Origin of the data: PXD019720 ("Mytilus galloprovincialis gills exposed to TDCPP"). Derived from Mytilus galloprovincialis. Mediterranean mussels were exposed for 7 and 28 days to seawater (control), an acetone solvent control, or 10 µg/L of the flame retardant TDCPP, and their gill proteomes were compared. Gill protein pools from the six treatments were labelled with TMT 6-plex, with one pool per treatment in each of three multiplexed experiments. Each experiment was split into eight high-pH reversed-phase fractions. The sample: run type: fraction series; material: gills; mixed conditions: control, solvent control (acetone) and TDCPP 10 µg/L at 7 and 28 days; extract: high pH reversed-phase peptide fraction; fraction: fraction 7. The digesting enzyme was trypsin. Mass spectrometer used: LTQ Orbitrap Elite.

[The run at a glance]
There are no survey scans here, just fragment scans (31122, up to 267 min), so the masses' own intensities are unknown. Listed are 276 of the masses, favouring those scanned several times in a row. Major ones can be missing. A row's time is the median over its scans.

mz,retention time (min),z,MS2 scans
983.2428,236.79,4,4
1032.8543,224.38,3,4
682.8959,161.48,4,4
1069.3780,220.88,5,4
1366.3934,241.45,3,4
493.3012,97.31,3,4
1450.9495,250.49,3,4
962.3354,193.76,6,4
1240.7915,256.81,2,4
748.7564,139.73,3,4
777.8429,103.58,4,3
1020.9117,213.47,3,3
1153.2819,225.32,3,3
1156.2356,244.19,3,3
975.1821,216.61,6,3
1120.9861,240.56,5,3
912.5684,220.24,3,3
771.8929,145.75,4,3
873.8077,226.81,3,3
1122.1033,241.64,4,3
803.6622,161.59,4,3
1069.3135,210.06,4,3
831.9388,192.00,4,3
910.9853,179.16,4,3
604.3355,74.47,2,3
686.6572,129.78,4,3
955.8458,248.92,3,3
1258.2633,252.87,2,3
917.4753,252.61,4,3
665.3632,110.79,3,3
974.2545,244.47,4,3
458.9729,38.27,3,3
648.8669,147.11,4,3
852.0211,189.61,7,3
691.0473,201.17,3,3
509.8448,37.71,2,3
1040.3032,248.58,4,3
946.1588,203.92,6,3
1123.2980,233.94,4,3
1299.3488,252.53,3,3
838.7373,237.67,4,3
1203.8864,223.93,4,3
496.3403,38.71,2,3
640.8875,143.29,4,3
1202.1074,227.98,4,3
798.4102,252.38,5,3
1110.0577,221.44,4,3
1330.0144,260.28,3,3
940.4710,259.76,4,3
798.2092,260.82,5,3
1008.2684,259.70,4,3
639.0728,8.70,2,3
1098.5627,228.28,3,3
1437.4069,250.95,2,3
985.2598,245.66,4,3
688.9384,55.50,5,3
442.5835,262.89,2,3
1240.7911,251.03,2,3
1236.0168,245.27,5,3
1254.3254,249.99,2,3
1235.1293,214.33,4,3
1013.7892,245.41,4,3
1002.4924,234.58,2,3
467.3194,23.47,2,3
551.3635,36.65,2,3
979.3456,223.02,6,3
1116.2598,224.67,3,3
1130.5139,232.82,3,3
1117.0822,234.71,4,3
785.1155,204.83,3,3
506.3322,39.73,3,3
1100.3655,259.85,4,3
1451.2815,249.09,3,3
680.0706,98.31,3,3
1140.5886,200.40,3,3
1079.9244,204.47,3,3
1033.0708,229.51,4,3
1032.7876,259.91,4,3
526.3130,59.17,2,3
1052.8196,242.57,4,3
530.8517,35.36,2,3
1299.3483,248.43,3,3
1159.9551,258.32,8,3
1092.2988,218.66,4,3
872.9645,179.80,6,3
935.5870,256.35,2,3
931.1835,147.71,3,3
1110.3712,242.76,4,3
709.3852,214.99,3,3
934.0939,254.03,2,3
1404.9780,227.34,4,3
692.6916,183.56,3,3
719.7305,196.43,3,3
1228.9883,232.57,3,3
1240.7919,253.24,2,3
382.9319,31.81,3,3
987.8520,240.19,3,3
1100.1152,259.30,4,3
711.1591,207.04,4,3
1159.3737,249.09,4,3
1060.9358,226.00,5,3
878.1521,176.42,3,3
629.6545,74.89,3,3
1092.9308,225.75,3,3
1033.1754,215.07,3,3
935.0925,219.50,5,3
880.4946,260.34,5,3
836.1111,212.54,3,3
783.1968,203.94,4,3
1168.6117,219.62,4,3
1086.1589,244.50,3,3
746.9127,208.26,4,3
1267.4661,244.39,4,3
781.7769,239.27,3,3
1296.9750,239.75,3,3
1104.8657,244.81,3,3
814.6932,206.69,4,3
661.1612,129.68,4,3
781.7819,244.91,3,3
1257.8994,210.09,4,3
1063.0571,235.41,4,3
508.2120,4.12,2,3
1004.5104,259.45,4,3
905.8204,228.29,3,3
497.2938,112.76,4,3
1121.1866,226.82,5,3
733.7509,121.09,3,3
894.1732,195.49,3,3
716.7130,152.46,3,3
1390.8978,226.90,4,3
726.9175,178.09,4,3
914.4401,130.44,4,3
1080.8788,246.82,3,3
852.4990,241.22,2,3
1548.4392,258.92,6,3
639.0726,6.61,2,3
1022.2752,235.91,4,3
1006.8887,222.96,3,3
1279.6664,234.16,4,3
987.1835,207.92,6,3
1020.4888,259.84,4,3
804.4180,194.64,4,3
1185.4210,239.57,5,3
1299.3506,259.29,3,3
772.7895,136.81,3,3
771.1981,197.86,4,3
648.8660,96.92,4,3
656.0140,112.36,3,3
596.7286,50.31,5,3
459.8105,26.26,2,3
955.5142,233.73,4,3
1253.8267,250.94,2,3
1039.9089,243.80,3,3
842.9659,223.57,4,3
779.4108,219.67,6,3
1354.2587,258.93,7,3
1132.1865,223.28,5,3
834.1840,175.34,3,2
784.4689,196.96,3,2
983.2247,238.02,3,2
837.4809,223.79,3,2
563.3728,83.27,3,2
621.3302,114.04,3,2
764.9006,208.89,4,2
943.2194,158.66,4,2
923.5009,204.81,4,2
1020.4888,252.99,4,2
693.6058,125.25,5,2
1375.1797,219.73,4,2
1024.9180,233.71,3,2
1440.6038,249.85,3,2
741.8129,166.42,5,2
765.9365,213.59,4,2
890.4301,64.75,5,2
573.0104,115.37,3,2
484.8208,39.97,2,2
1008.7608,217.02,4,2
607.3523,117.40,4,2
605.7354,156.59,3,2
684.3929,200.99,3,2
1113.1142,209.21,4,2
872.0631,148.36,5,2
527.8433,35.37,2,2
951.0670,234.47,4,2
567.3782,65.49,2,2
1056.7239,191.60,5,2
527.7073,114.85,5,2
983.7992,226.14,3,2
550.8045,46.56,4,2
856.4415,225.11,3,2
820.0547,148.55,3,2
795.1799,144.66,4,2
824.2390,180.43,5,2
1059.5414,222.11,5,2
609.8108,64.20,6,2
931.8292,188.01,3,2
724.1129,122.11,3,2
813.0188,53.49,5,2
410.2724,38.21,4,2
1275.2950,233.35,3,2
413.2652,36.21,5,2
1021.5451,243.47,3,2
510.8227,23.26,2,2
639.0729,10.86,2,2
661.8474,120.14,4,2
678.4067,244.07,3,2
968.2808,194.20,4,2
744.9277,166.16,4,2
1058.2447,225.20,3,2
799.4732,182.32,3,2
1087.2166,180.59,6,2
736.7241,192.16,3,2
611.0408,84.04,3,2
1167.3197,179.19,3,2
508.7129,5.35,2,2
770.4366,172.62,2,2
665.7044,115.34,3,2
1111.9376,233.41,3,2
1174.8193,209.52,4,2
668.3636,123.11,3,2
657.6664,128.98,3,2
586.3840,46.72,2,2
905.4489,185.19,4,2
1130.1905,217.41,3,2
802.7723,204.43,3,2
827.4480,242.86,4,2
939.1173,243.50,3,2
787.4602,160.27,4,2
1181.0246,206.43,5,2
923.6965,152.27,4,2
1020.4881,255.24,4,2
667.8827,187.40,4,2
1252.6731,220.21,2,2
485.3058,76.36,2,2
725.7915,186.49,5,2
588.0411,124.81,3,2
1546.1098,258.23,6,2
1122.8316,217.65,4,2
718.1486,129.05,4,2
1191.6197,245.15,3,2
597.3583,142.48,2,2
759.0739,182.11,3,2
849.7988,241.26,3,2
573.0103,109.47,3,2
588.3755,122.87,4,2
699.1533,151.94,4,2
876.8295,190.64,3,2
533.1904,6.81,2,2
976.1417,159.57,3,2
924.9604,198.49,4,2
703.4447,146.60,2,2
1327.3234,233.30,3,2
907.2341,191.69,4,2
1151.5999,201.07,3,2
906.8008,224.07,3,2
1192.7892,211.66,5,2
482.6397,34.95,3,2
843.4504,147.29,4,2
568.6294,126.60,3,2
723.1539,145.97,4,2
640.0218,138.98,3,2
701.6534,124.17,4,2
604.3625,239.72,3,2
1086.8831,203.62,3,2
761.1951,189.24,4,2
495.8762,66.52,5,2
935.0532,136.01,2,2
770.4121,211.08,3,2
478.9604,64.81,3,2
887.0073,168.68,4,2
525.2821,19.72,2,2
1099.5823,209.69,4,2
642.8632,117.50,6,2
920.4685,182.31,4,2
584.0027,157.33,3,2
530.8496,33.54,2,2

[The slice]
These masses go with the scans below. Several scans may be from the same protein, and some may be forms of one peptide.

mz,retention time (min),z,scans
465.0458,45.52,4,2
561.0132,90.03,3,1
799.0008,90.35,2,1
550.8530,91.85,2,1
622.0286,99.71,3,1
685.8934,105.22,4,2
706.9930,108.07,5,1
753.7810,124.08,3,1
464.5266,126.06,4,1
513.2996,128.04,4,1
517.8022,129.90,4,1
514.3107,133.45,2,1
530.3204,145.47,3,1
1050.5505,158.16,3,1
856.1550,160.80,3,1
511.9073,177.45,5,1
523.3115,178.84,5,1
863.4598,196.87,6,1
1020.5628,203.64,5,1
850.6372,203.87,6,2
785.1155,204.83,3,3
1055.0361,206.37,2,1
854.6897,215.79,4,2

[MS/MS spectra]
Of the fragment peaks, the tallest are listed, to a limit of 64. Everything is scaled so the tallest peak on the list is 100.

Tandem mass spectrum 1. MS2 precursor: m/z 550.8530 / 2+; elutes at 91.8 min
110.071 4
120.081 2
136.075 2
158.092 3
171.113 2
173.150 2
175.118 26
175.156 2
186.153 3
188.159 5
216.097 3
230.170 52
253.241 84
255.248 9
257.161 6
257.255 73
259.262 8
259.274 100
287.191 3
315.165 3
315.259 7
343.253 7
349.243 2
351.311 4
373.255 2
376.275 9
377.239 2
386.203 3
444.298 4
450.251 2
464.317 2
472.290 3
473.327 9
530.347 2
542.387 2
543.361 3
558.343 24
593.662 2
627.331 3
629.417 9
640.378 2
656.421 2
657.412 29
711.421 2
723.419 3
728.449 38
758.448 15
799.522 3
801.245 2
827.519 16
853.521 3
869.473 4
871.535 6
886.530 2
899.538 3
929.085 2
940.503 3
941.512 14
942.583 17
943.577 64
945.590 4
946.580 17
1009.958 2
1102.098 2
Sequence: (tmt)-LTNVAVVR
Estimated probability: 0.99
From: Ribosome maturation protein SDO1 (MGAL_10B086083, A0A8B6EAR1)
Assignments: 175.118: y1 | 373.255: y3 | 543.361: y5 | 758.448: y7 | 343.253: b1 | 444.298: b2 | 558.343: b3 | 657.412: b4 | 728.449: b5 | 827.519: b6 | 158.092: y1-NH3 | 257.161: y2-NH3 | 711.421: b5-NH3 | 315.259: a1 | 530.347: a3 | 629.417: a4 | 799.522: a6 | 315.165: internal-TNV | 386.203: internal-TNVA | 230.170: cleaved tag

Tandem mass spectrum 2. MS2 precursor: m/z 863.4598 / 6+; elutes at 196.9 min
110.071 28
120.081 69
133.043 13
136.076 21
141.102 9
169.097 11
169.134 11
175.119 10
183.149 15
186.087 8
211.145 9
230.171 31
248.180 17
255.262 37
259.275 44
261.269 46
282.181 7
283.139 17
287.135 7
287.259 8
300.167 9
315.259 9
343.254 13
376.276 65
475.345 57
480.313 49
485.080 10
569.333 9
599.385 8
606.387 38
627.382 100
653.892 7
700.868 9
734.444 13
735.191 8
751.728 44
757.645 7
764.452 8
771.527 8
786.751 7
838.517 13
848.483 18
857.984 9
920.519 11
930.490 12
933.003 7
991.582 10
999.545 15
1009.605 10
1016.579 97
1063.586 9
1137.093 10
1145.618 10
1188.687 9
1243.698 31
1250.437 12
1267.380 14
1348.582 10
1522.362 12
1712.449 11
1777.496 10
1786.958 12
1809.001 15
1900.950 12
Sequence: (tmt)-IHFPLATYAPVISAEK(tmt)AYHEQLSVAEITNAC(cam)FEPANQMVK(tmt)
Estimated probability: 0.90
From: Tubulin alpha chain (MGAL_10B003789, A0A8B6G8A7)
Assignments: 376.276: y1 | 475.345: y2 | 606.387: y3 | 734.444: y4 | 848.483: y5 | 1016.579: y7 | 1145.618: y8 | 343.254: b1 | 480.313: b2 | 627.382: b3 | 1009.605: b7 | 1243.698: b9 | 920.519: b15^2 | 999.545: y7-NH3 | 315.259: a1 | 599.385: a3 | 141.102: internal-AP-CO | 169.097: internal-AP | 183.149: internal-PL-CO | 186.087: internal-NA | 211.145: internal-PL | 282.181: internal-PLA | 283.139: internal-PAN | 287.135: internal-TNA | 110.071: Imm-H | 120.081: Imm-F | 133.043: Imm-C(cam) | 136.076: Imm-Y | 230.171: cleaved tag

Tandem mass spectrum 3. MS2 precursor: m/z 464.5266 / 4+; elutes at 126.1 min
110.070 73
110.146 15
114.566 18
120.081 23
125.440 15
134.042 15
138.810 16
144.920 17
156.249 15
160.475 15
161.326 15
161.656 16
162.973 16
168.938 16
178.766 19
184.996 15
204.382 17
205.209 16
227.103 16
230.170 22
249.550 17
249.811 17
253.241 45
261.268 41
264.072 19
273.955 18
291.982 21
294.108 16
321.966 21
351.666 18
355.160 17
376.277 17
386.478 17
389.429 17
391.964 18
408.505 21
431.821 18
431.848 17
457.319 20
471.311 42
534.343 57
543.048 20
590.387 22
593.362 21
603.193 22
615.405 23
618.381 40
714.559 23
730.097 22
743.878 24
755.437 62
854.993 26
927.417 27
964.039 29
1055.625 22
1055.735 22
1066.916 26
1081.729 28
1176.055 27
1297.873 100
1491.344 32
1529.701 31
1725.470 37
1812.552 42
Sequence: (tmt)-QLFHPEQLVTGK(tmt)
Estimated probability: 0.90
From: a variant or close relative of Tubulin alpha chain (MGAL_10B003789, A0A8B6G8A7)
Assignments: 376.277: y1 | 534.343: y3 | 471.311: b2 | 618.381: b3 | 755.437: b4 | 615.405: y4-H2O | 590.387: a3 | 355.160: internal-PEQ | 110.070: Imm-H | 120.081: Imm-F | 230.170: cleaved tag

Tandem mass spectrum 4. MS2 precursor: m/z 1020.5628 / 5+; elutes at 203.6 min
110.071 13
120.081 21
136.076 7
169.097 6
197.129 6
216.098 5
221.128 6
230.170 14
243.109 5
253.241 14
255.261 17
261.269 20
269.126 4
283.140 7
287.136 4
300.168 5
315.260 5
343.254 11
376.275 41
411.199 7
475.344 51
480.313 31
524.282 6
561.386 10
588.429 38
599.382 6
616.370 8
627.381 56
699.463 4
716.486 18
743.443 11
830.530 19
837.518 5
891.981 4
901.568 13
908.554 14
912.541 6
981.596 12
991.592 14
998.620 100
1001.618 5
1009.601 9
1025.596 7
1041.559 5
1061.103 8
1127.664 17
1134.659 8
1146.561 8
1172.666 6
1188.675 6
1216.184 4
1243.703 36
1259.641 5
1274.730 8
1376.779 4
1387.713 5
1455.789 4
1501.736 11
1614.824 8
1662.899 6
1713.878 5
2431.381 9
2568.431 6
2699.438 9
Sequence: (tmt)-IHFPLATYAPVISAEK(tmt)AYHEQLSVAEITNATFEPANQLVK(tmt)
Estimated probability: 0.99
From: a variant or close relative of Tubulin alpha chain (MGAL_10B003789, A0A8B6G8A7)
Assignments: 376.275: y1 | 475.344: y2 | 588.429: y3 | 716.486: y4 | 830.530: y5 | 901.568: y6 | 998.620: y7 | 1127.664: y8 | 1274.730: y9 | 343.254: b1 | 480.313: b2 | 627.381: b3 | 837.518: b5 | 908.554: b6 | 1009.601: b7 | 1172.666: b8 | 1243.703: b9 | 1134.659: b17^2 | 2431.381: b18 | 1216.184: b18^2 | 2568.431: b19 | 1662.899: b26^2 | 699.463: y4-NH3 | 981.596: y7-NH3 | 991.592: b7-H2O | 315.260: a1 | 599.382: a3 | 169.097: internal-AP | 197.129: internal-PV | 216.098: internal-TN | 243.109: internal-NQ | 269.126: internal-TNA-H2O | 283.140: internal-PAN | 287.136: internal-TNA | 411.199: internal-PANQ | 524.282: internal-PANQL | 110.071: Imm-H | 120.081: Imm-F | 136.076: Imm-Y | 230.170: cleaved tag

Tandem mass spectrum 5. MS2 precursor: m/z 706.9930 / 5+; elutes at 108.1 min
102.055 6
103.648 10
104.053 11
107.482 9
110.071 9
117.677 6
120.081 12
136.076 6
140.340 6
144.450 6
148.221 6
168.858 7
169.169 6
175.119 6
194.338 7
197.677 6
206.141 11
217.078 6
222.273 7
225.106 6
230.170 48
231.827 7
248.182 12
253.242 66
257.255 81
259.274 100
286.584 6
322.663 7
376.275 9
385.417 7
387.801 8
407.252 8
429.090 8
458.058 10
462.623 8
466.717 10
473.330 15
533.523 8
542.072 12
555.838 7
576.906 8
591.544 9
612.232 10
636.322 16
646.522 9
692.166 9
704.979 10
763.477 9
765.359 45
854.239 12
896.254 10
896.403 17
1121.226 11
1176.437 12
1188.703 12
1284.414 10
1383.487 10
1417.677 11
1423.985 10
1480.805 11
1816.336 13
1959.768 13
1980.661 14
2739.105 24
Sequence: (tmt)-YNEEMQAFTGK(tmt)PMK(tmt)DENK(tmt)PK(tmt)
Estimated probability: 0.90
From: High mobility group protein B1 (MGAL_10B052836, A0A8B6BX65)
Assignments: 376.275: y1 | 473.330: y2 | 1188.703: y6 | 636.322: b3 | 765.359: b4 | 896.403: b5 | 102.055: Imm-E | 104.053: Imm-M | 120.081: Imm-F | 136.076: Imm-Y | 230.170: cleaved tag

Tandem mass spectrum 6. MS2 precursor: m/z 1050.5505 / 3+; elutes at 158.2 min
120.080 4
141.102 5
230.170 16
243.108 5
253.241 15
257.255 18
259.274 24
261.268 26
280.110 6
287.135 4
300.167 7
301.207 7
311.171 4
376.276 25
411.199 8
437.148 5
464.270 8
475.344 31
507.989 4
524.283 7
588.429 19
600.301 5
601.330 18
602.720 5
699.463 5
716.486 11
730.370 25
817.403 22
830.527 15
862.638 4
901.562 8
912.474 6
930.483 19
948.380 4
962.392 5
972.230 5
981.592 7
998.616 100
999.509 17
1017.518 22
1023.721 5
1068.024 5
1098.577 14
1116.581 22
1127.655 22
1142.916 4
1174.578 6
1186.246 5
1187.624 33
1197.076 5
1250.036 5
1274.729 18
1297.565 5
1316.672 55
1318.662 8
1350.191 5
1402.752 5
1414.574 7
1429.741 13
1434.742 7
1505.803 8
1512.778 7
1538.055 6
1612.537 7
Sequence: (tmt)-AYHESLSVAEITNAC(cam)FEPANQLVK(tmt)
Estimated probability: 0.99
From: a variant or close relative of Tubulin alpha chain (MGAL_10B003789, A0A8B6G8A7)
Assignments: 376.276: y1 | 475.344: y2 | 588.429: y3 | 716.486: y4 | 830.527: y5 | 901.562: y6 | 998.616: y7 | 1127.655: y8 | 1274.729: y9 | 1434.742: y10 | 1505.803: y11 | 301.207: b1 | 464.270: b2 | 601.330: b3 | 730.370: b4 | 817.403: b5 | 930.483: b6 | 1017.518: b7 | 1116.581: b8 | 1187.624: b9 | 1316.672: b10 | 1429.741: b11 | 699.463: y4-NH3 | 981.592: y7-NH3 | 912.474: b6-H2O | 999.509: b7-H2O | 1098.577: b8-H2O | 1512.778: b12-H2O | 243.108: internal-NQ | 287.135: internal-TNA | 411.199: internal-PANQ | 437.148: internal-C(cam)FE | 524.283: internal-PANQL | 120.080: Imm-F | 230.170: cleaved tag

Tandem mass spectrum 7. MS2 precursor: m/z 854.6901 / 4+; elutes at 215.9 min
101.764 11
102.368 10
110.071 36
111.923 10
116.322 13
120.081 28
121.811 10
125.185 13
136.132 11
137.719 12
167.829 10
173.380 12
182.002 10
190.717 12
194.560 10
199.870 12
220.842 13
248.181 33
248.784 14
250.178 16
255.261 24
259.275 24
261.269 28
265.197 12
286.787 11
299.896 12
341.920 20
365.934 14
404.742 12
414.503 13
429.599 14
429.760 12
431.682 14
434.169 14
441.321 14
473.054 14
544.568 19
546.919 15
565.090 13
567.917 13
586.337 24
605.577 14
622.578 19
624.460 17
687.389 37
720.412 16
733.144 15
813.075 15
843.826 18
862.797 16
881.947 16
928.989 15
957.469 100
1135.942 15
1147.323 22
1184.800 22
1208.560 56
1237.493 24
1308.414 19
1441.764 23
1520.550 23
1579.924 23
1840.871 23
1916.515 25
Sequence: unknown

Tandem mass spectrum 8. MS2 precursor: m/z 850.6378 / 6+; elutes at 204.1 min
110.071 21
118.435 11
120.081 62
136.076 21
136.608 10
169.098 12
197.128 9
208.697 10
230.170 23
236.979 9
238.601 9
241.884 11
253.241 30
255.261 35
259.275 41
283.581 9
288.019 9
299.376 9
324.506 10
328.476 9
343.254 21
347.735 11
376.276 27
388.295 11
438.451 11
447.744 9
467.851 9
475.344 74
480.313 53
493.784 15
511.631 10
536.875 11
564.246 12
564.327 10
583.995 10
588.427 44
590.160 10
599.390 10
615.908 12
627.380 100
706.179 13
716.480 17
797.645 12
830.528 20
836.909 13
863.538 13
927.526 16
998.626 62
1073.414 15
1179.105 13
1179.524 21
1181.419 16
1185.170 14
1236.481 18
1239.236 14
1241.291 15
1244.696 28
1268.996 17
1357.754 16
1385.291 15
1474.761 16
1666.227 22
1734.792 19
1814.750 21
The same neutral mass as scan 4, in a different charge state and at about the same time. The peaks in common include scan 4's b2, b3, y1, y2, y3, y4, y5 and y7.
Sequence: (tmt)-IHFPLATYAPVISAEK(tmt)AYHEQLSVAEITNATFEPANQLVK(tmt)
Estimated probability: 0.90
From: a variant or close relative of Tubulin alpha chain (MGAL_10B003789, A0A8B6G8A7)
Assignments: 376.276: y1 | 475.344: y2 | 588.427: y3 | 716.480: y4 | 830.528: y5 | 998.626: y7 | 343.254: b1 | 480.313: b2 | 627.380: b3 | 1357.754: y10-H2O | 599.390: a3 | 169.098: internal-AP | 197.128: internal-PV | 110.071: Imm-H | 120.081: Imm-F | 136.076: Imm-Y | 230.170: cleaved tag

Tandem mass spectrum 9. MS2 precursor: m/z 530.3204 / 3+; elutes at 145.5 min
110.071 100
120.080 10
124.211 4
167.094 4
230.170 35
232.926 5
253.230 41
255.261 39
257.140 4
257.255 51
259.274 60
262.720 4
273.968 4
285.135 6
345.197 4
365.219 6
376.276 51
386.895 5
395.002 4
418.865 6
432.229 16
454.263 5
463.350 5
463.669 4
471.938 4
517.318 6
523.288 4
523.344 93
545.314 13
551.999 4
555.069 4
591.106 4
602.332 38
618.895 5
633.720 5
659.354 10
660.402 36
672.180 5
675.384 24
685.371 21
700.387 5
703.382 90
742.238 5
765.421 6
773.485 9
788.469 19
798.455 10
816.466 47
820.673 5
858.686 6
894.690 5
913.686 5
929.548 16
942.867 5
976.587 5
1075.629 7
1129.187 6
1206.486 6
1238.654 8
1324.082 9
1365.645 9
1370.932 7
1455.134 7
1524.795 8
Sequence: (tmt)-DSLGTLLHFK(tmt)
Estimated probability: 0.99
From: Laminin G domain-containing protein (MGAL_10B064576, A0A8B6BK20)
Assignments: 376.276: y1 | 523.344: y2 | 660.402: y3 | 773.485: y4 | 345.197: b1 | 432.229: b2 | 545.314: b3 | 602.332: b4 | 703.382: b5 | 816.466: b6 | 929.548: b7 | 685.371: b5-H2O | 798.455: b6-H2O | 517.318: a3 | 675.384: a5 | 788.469: a6 | 257.140: internal-HF-CO | 285.135: internal-HF | 110.071: Imm-H | 120.080: Imm-F | 230.170: cleaved tag

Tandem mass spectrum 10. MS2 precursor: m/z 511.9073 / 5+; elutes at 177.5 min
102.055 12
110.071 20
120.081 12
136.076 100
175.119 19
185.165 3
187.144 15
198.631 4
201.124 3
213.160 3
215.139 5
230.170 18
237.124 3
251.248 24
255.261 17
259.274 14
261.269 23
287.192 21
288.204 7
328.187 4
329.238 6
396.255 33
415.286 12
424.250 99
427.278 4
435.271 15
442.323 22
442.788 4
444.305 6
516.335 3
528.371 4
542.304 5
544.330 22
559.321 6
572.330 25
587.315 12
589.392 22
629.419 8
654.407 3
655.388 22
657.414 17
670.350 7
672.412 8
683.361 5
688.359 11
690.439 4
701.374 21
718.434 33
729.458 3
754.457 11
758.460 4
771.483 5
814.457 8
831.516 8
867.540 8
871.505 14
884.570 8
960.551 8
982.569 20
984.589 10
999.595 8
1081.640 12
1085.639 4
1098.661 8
Sequence: (tmt)-GHYTIGK(tmt)EIVDLVLDRIR
Estimated probability: 0.50
Competing matches: (tmt)-GHYTIGK(tmt)EIVDLVLDRLR 0.50
From: Tubulin alpha chain (MGAL_10B003789, A0A8B6G8A7)
Assignments, assuming the first: 175.119: y1 | 288.204: y2 | 444.305: y3 | 672.412: y5 | 771.483: y6 | 884.570: y7 | 442.788: y7^2 | 999.595: y8 | 1098.661: y9 | 287.192: b1 | 424.250: b2 | 587.315: b3 | 688.359: b4 | 427.278: y3-NH3 | 542.304: y4-NH3 | 654.407: y5-H2O | 655.388: y5-NH3 | 754.457: y6-NH3 | 867.540: y7-NH3 | 982.569: y8-NH3 | 1081.640: y9-NH3 | 670.350: b4-H2O | 396.255: a2 | 185.165: internal-IV-CO | 187.144: internal-TI-CO | 213.160: internal-IV | 215.139: internal-TI | 328.187: internal-IVD | 415.286: internal-GK(tmt) | 528.371: internal-IGK(tmt) | 544.330: internal-GK(tmt)E | 629.419: internal-TIGK(tmt) | 657.414: internal-IGK(tmt)E | 102.055: Imm-E | 110.071: Imm-H | 136.076: Imm-Y | 230.170: cleaved tag

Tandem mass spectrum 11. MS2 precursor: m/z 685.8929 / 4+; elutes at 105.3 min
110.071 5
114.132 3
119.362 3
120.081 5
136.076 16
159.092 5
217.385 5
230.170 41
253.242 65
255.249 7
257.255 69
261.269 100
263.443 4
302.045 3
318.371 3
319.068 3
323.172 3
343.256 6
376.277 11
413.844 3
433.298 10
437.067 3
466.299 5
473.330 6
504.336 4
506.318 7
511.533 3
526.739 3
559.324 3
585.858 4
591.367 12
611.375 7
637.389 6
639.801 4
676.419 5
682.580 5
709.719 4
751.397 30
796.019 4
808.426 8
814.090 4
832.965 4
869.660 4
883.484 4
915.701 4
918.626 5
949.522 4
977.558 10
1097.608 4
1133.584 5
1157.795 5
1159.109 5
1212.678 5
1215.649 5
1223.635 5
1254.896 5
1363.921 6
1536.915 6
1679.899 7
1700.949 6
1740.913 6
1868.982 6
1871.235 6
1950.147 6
Sequence: (tmt)-MK(tmt)GSDISNK(tmt)DLIC(cam)SAGK(tmt)
Estimated probability: 0.90
From: High mobility group protein B1 (MGAL_10B052836, A0A8B6BX65)
Assignments: 376.277: y1 | 433.298: y2 | 504.336: y3 | 591.367: y4 | 751.397: y5 | 977.558: b5 | 230.170: cleaved tag

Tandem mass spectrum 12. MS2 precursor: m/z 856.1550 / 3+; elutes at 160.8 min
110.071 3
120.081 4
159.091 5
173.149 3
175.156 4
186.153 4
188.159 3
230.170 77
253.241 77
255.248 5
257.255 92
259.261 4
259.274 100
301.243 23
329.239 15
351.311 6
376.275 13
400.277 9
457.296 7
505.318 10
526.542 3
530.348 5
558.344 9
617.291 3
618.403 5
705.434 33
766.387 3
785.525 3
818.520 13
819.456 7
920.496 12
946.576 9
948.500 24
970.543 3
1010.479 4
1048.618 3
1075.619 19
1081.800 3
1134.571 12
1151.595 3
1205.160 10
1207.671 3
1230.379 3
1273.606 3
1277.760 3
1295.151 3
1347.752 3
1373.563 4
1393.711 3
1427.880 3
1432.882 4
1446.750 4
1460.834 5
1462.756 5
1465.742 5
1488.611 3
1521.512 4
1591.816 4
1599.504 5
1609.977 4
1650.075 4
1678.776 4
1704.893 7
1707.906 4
Sequence: (tmt)-VAGTFNEWK(tmt)EQISLEK(tmt)
Estimated probability: 0.99
From: 5'-AMP-activated protein kinase subunit beta-1 (MGAL_10B085667, A0A8B6BQ82)
Assignments: 376.275: y1 | 505.318: y2 | 618.403: y3 | 705.434: y4 | 818.520: y5 | 946.576: y6 | 1075.619: y7 | 1432.882: y8 | 329.239: b1 | 400.277: b2 | 457.296: b3 | 558.344: b4 | 819.456: b6 | 948.500: b7 | 1134.571: b8 | 301.243: a1 | 530.348: a4 | 120.081: Imm-F | 159.091: Imm-W | 230.170: cleaved tag

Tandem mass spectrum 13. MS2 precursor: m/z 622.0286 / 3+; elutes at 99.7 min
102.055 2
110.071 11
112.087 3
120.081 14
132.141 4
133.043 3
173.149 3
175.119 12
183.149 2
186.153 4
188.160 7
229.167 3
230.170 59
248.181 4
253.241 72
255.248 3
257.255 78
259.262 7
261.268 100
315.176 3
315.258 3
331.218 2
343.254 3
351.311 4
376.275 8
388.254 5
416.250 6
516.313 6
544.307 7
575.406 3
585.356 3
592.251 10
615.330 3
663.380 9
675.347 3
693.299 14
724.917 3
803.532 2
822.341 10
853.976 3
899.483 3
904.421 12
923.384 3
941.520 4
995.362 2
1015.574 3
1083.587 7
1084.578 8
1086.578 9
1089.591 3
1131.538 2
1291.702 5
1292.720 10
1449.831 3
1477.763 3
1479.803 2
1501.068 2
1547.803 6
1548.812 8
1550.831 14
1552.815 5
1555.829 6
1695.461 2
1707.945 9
Sequence: (tmt)-WGAMNDVQK(tmt)K(tmt)
Estimated probability: 0.90
From: High mobility group protein B1 (MGAL_10B052836, A0A8B6BX65)
Assignments: 376.275: y1 | 724.917: y9^2 | 416.250: b1 | 544.307: b3 | 675.347: b4 | 904.421: b6 | 1131.538: b8 | 388.254: a1 | 516.313: a3 | 230.170: cleaved tag

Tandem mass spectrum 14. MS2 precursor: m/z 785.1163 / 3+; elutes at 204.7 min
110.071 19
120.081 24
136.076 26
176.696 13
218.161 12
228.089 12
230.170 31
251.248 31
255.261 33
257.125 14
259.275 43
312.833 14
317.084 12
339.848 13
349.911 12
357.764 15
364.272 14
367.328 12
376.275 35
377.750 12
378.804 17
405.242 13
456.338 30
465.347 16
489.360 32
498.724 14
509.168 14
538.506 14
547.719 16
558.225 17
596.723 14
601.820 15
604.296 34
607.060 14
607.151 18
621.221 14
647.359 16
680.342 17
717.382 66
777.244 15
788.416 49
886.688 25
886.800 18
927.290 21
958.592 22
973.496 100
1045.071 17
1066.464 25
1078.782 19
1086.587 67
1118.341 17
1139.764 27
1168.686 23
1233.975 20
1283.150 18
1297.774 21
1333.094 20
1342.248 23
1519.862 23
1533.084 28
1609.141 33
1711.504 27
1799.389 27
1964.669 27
Sequence: (tmt)-C(cam)DVIAQGIVAAASELHLK(tmt)
Estimated probability: 0.90
From: Succinate--CoA ligase [ADP-forming] subunit beta, mitochondrial (MGAL_10B061959, A0A8B6DSZ3)
Assignments: 376.275: y1 | 489.360: y2 | 1168.686: y9 | 604.296: b3 | 717.382: b4 | 788.416: b5 | 973.496: b7 | 1086.587: b8 | 257.125: internal-AQG | 110.071: Imm-H | 230.170: cleaved tag

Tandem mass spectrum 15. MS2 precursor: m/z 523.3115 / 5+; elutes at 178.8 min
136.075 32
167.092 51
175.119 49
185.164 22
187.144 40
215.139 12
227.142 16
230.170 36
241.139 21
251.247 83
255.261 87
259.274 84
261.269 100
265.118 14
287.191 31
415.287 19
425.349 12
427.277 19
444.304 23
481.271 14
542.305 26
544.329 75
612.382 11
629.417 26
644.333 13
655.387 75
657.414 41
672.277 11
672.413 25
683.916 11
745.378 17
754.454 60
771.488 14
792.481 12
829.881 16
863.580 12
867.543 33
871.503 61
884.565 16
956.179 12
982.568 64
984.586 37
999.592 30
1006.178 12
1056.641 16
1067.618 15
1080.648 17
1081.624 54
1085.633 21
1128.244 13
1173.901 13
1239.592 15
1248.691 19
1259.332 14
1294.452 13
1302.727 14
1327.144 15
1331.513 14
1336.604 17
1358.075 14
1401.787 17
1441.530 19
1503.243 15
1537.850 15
Sequence: (tmt)-GH(cam)YTIGK(tmt)EIVDLVLDRIR
Estimated probability: 0.45
Competing matches: (tmt)-GH(cam)YTIGK(tmt)EIVDLVLDRLR 0.45
From: Tubulin alpha chain (MGAL_10B003789, A0A8B6G8A7)
Assignments, assuming the first: 175.119: y1 | 444.304: y3 | 672.413: y5 | 771.488: y6 | 884.565: y7 | 999.592: y8 | 287.191: b1 | 481.271: b2 | 241.139: b2^2 | 644.333: b3 | 745.378: b4 | 1401.787: b8 | 427.277: y3-NH3 | 542.305: y4-NH3 | 655.387: y5-NH3 | 754.454: y6-NH3 | 867.543: y7-NH3 | 982.568: y8-NH3 | 1080.648: y9-H2O | 1081.624: y9-NH3 | 544.329: internal-GK(tmt)E | 629.417: internal-TIGK(tmt) | 657.414: internal-IGK(tmt)E | 136.075: Imm-Y | 230.170: cleaved tag

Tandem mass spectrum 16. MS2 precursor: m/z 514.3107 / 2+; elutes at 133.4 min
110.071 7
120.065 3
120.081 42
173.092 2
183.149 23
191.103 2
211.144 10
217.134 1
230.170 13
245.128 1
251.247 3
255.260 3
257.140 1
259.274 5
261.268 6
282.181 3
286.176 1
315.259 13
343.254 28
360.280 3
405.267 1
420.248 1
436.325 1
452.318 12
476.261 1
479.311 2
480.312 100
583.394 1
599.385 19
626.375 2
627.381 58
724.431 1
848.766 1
Compared with scan 4, this peptide measures about 4071.17 Da lighter. The peaks in common include scan 4's b1, b2 and b3.
Sequence: (tmt)-IHFPLAT
Estimated probability: 0.98
From: Tubulin alpha chain (MGAL_10B003789, A0A8B6G8A7)
Assignments: 120.065: y1 | 191.103: y2 | 343.254: b1 | 480.312: b2 | 627.381: b3 | 724.431: b4 | 173.092: y2-H2O | 286.176: y3-H2O | 315.259: a1 | 452.318: a2 | 599.385: a3 | 183.149: internal-PL-CO | 211.144: internal-PL | 217.134: internal-FP-CO | 245.128: internal-FP | 282.181: internal-PLA | 110.071: Imm-H | 120.081: Imm-F | 230.170: cleaved tag

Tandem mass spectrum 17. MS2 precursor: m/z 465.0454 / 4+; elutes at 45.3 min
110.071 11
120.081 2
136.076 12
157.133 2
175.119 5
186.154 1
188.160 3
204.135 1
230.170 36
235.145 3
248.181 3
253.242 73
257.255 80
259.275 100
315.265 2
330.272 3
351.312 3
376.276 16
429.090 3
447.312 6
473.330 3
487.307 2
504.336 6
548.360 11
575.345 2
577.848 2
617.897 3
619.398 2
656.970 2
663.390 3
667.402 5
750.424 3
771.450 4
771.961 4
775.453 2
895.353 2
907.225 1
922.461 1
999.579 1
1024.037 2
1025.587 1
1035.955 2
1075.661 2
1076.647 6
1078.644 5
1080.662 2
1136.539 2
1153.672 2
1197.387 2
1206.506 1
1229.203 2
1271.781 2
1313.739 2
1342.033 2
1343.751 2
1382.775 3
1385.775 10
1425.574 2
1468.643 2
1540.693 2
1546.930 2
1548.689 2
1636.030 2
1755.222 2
Sequence: (tmt)-K(tmt)K(tmt)YSDTAK(tmt)
Estimated probability: 0.90
From: E2 ubiquitin-conjugating enzyme (MGAL_10B080381, A0A8B6FZB1)
Assignments: 376.276: y1 | 447.312: y2 | 548.360: y3 | 663.390: y4 | 750.424: y5 | 136.076: Imm-Y | 230.170: cleaved tag

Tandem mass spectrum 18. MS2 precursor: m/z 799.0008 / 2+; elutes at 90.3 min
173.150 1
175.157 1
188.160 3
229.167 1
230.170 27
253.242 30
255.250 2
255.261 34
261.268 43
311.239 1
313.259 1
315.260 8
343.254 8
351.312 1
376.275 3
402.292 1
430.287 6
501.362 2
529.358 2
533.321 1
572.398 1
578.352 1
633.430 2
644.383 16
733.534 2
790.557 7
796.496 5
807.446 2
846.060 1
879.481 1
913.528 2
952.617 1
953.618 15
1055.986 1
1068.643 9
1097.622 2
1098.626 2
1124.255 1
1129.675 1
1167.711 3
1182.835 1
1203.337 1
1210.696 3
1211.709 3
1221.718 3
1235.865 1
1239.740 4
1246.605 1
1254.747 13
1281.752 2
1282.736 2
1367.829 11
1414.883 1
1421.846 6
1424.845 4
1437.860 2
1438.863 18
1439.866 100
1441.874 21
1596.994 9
Sequence: (tmt)-LSVDYGK(tmt)K(tmt)
Estimated probability: 0.99
From: Tubulin alpha chain (MGAL_10B003789, A0A8B6G8A7)
Assignments: 376.275: y1 | 733.534: y2 | 790.557: y3 | 953.618: y4 | 1068.643: y5 | 1167.711: y6 | 1254.747: y7 | 343.254: b1 | 430.287: b2 | 529.358: b3 | 644.383: b4 | 807.446: b5 | 1221.718: b7 | 315.260: a1 | 402.292: a2 | 501.362: a3 | 1596.994: parent | 578.352: internal-YGK(tmt) | 230.170: cleaved tag

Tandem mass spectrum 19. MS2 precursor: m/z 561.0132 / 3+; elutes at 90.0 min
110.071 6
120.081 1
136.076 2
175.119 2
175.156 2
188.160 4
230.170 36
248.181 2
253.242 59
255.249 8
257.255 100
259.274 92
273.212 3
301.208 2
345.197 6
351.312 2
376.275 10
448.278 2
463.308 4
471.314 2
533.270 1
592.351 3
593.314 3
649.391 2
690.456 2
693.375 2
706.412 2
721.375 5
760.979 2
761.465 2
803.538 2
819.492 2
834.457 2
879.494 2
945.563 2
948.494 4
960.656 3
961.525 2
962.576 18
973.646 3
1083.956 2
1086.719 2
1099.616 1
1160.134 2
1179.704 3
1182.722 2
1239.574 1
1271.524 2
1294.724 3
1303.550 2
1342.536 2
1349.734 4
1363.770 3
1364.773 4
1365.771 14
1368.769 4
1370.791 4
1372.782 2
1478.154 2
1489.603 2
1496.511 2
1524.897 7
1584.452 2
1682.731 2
Sequence: (tmt)-DTFQLNK(tmt)K(tmt)
Estimated probability: 0.90
From: Laminin G domain-containing protein (MGAL_10B064576, A0A8B6BK20)
Assignments: 376.275: y1 | 960.656: y4 | 345.197: b1 | 593.314: b3 | 721.375: b4 | 834.457: b5 | 948.494: b6 | 693.375: a4 | 120.081: Imm-F | 230.170: cleaved tag

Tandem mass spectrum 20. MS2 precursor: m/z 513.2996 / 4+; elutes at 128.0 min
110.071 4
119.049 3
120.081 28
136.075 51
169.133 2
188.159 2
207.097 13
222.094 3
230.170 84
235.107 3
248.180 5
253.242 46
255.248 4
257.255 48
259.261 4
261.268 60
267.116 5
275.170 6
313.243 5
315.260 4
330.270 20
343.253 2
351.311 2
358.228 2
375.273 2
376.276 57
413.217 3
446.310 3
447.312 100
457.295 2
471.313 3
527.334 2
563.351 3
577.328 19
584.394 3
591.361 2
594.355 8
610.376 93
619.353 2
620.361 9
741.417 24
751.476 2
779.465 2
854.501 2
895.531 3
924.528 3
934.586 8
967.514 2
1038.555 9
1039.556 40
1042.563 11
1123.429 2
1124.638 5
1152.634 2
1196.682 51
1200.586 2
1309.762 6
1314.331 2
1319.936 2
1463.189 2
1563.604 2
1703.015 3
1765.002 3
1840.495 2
Sequence: (tmt)-LD(-h2o)HK(tmt)FDLMYAK(tmt)
Estimated probability: 0.90
From: Tubulin alpha chain (MGAL_10B003789, A0A8B6G8A7)
Assignments: 376.276: y1 | 447.312: y2 | 610.376: y3 | 741.417: y4 | 854.501: y5 | 343.253: b1 | 577.328: b3 | 934.586: b4 | 1196.682: b6 | 1309.762: b7 | 315.260: a1 | 235.107: internal-YA | 620.361: internal-K(tmt)FD | 110.071: Imm-H | 120.081: Imm-F | 136.075: Imm-Y | 230.170: cleaved tag

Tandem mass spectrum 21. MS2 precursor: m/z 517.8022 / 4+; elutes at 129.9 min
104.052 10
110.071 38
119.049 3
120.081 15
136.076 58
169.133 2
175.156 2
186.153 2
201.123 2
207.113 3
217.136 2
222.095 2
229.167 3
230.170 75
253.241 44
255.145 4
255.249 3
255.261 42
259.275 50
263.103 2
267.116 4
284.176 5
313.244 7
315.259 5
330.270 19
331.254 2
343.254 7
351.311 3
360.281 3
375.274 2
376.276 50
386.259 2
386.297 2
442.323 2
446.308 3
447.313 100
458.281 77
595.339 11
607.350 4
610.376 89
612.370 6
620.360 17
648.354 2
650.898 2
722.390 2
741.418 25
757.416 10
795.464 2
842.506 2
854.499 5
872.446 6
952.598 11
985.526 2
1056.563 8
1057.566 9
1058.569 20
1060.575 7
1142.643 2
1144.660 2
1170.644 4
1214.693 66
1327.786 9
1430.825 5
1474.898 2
Compared with scan 20, the neutral mass is about 18.01 Da heavier. Recurring here: scan 20's b1, y1, y2, y3, y4 and y5. Shifted by that mass: that scan's b3 to 595.339, b4 to 952.598, b6 to 1214.693, b7 to 1327.786.
Sequence: (tmt)-LDHK(tmt)FDLMYAK(tmt)
Estimated probability: 0.99
From: Tubulin alpha chain (MGAL_10B003789, A0A8B6G8A7)
Assignments: 376.276: y1 | 447.313: y2 | 610.376: y3 | 741.418: y4 | 854.499: y5 | 343.254: b1 | 458.281: b2 | 595.339: b3 | 952.598: b4 | 1214.693: b6 | 1327.786: b7 | 315.259: a1 | 263.103: internal-FD | 620.360: internal-K(tmt)FD | 757.416: internal-DHK(tmt)F | 104.052: Imm-M | 110.071: Imm-H | 120.081: Imm-F | 136.076: Imm-Y | 230.170: cleaved tag

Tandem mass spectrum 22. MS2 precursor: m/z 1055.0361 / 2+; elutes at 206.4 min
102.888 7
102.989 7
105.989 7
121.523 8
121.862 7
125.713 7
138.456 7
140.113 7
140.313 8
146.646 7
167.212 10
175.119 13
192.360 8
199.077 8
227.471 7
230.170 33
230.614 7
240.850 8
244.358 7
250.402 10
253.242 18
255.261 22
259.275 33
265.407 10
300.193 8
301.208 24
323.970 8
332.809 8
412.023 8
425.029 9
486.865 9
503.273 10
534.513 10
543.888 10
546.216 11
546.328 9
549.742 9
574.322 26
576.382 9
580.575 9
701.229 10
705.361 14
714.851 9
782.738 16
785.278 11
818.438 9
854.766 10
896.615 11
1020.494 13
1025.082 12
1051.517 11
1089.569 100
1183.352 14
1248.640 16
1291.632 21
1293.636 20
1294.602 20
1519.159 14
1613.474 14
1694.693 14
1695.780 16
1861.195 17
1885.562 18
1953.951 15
Sequence: (tmt)-ALC(cam)MLSN(deam)TTAIAEAWAR
Estimated probability: 0.99
From: a variant or close relative of Tubulin alpha chain (MGAL_10B003789, A0A8B6G8A7)
Assignments: 175.119: y1 | 503.273: y4 | 1089.569: y10 | 1291.632: y12 | 1695.780: y15 | 301.208: b1 | 574.322: b3 | 705.361: b4 | 818.438: b5 | 1293.636: b10 | 546.328: a3 | 230.170: cleaved tag

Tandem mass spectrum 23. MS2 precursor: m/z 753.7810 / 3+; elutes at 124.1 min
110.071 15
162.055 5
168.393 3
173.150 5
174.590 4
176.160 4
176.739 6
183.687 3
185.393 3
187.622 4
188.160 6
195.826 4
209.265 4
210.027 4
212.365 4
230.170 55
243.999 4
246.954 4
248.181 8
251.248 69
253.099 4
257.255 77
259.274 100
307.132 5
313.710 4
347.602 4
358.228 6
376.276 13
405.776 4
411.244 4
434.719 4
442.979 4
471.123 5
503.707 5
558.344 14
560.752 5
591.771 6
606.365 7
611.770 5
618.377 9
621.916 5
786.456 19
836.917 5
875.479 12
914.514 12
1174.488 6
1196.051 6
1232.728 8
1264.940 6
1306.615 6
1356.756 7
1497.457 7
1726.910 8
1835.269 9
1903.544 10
Sequence: (tmt)-QSLIDQLK(tmt)EQNQK(tmt)
Estimated probability: 0.90
From: Kinesin-like protein (MGAL_10B045046, A0A8B6GL53)
Assignments: 376.276: y1 | 618.377: y3 | 875.479: y5 | 1232.728: y6 | 358.228: b1 | 558.344: b3 | 786.456: b5 | 914.514: b6 | 230.170: cleaved tag

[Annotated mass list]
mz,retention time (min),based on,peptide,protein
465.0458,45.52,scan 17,(tmt)-K(tmt)K(tmt)YSDTAK(tmt),E2 ubiquitin-conjugating enzyme (A0A8B6FZB1)
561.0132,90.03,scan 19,(tmt)-DTFQLNK(tmt)K(tmt),Laminin G domain-containing protein (A0A8B6BK20)
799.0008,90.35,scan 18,(tmt)-LSVDYGK(tmt)K(tmt),Tubulin alpha chain (A0A8B6G8A7)
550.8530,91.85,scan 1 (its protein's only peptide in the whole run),(tmt)-LTNVAVVR,Ribosome maturation protein SDO1 (A0A8B6EAR1) (rests on one peptide)
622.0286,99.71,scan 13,(tmt)-WGAMNDVQK(tmt)K(tmt),High mobility group protein B1 (A0A8B6BX65)
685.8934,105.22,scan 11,(tmt)-MK(tmt)GSDISNK(tmt)DLIC(cam)SAGK(tmt),High mobility group protein B1 (A0A8B6BX65)
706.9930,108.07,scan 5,(tmt)-YNEEMQAFTGK(tmt)PMK(tmt)DENK(tmt)PK(tmt),High mobility group protein B1 (A0A8B6BX65)
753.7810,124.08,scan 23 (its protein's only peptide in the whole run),(tmt)-QSLIDQLK(tmt)EQNQK(tmt),Kinesin-like protein (A0A8B6GL53) (rests on one peptide)
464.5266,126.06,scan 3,(tmt)-QLFHPEQLVTGK(tmt),a variant or close relative of Tubulin alpha chain (A0A8B6G8A7)
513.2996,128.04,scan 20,(tmt)-LD(-h2o)HK(tmt)FDLMYAK(tmt),Tubulin alpha chain (A0A8B6G8A7)
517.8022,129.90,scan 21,(tmt)-LDHK(tmt)FDLMYAK(tmt),Tubulin alpha chain (A0A8B6G8A7)
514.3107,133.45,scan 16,(tmt)-IHFPLAT,Tubulin alpha chain (A0A8B6G8A7)
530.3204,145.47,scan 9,(tmt)-DSLGTLLHFK(tmt),Laminin G domain-containing protein (A0A8B6BK20)
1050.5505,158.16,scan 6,(tmt)-AYHESLSVAEITNAC(cam)FEPANQLVK(tmt),a variant or close relative of Tubulin alpha chain (A0A8B6G8A7)
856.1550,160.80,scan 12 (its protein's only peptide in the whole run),(tmt)-VAGTFNEWK(tmt)EQISLEK(tmt),5'-AMP-activated protein kinase subunit beta-1 (A0A8B6BQ82) (rests on one peptide)
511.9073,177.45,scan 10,(tmt)-GHYTIGK(tmt)EIVDLVLDRIR (I or L uncertain),Tubulin alpha chain (A0A8B6G8A7)
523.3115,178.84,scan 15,(tmt)-GH(cam)YTIGK(tmt)EIVDLVLDRIR (I or L uncertain),Tubulin alpha chain (A0A8B6G8A7)
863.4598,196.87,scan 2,(tmt)-IHFPLATYAPVISAEK(tmt)AYHEQLSVAEITNAC(cam)FEPANQMVK(tmt),Tubulin alpha chain (A0A8B6G8A7)
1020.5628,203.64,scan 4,(tmt)-IHFPLATYAPVISAEK(tmt)AYHEQLSVAEITNATFEPANQLVK(tmt),a variant or close relative of Tubulin alpha chain (A0A8B6G8A7)
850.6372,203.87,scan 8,(tmt)-IHFPLATYAPVISAEK(tmt)AYHEQLSVAEITNATFEPANQLVK(tmt),a variant or close relative of Tubulin alpha chain (A0A8B6G8A7)
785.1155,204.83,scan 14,(tmt)-C(cam)DVIAQGIVAAASELHLK(tmt),"Succinate--CoA ligase [ADP-forming] subunit beta, mitochondrial (A0A8B6DSZ3)"
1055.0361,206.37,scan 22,(tmt)-ALC(cam)MLSN(deam)TTAIAEAWAR,a variant or close relative of Tubulin alpha chain (A0A8B6G8A7)
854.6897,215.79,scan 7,not assigned,-

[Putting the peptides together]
- Scans 2, 3, 4, 6, 8, 10, 15, 16, 18, 20, 21 and 22: 9 peptides of Tubulin alpha chain (MGAL_10B003789, A0A8B6G8A7) or of its close relatives.
- Scans 5, 11 and 13: 3 peptides of High mobility group protein B1 (MGAL_10B052836, A0A8B6BX65). These scans cover residues 55-64, 77-96 and 113-129 of its 206 residues.
- Scans 9 and 19: 2 peptides of Laminin G domain-containing protein (MGAL_10B064576, A0A8B6BK20). These scans cover residues 336-343 and 1389-1398 of its 1539 residues.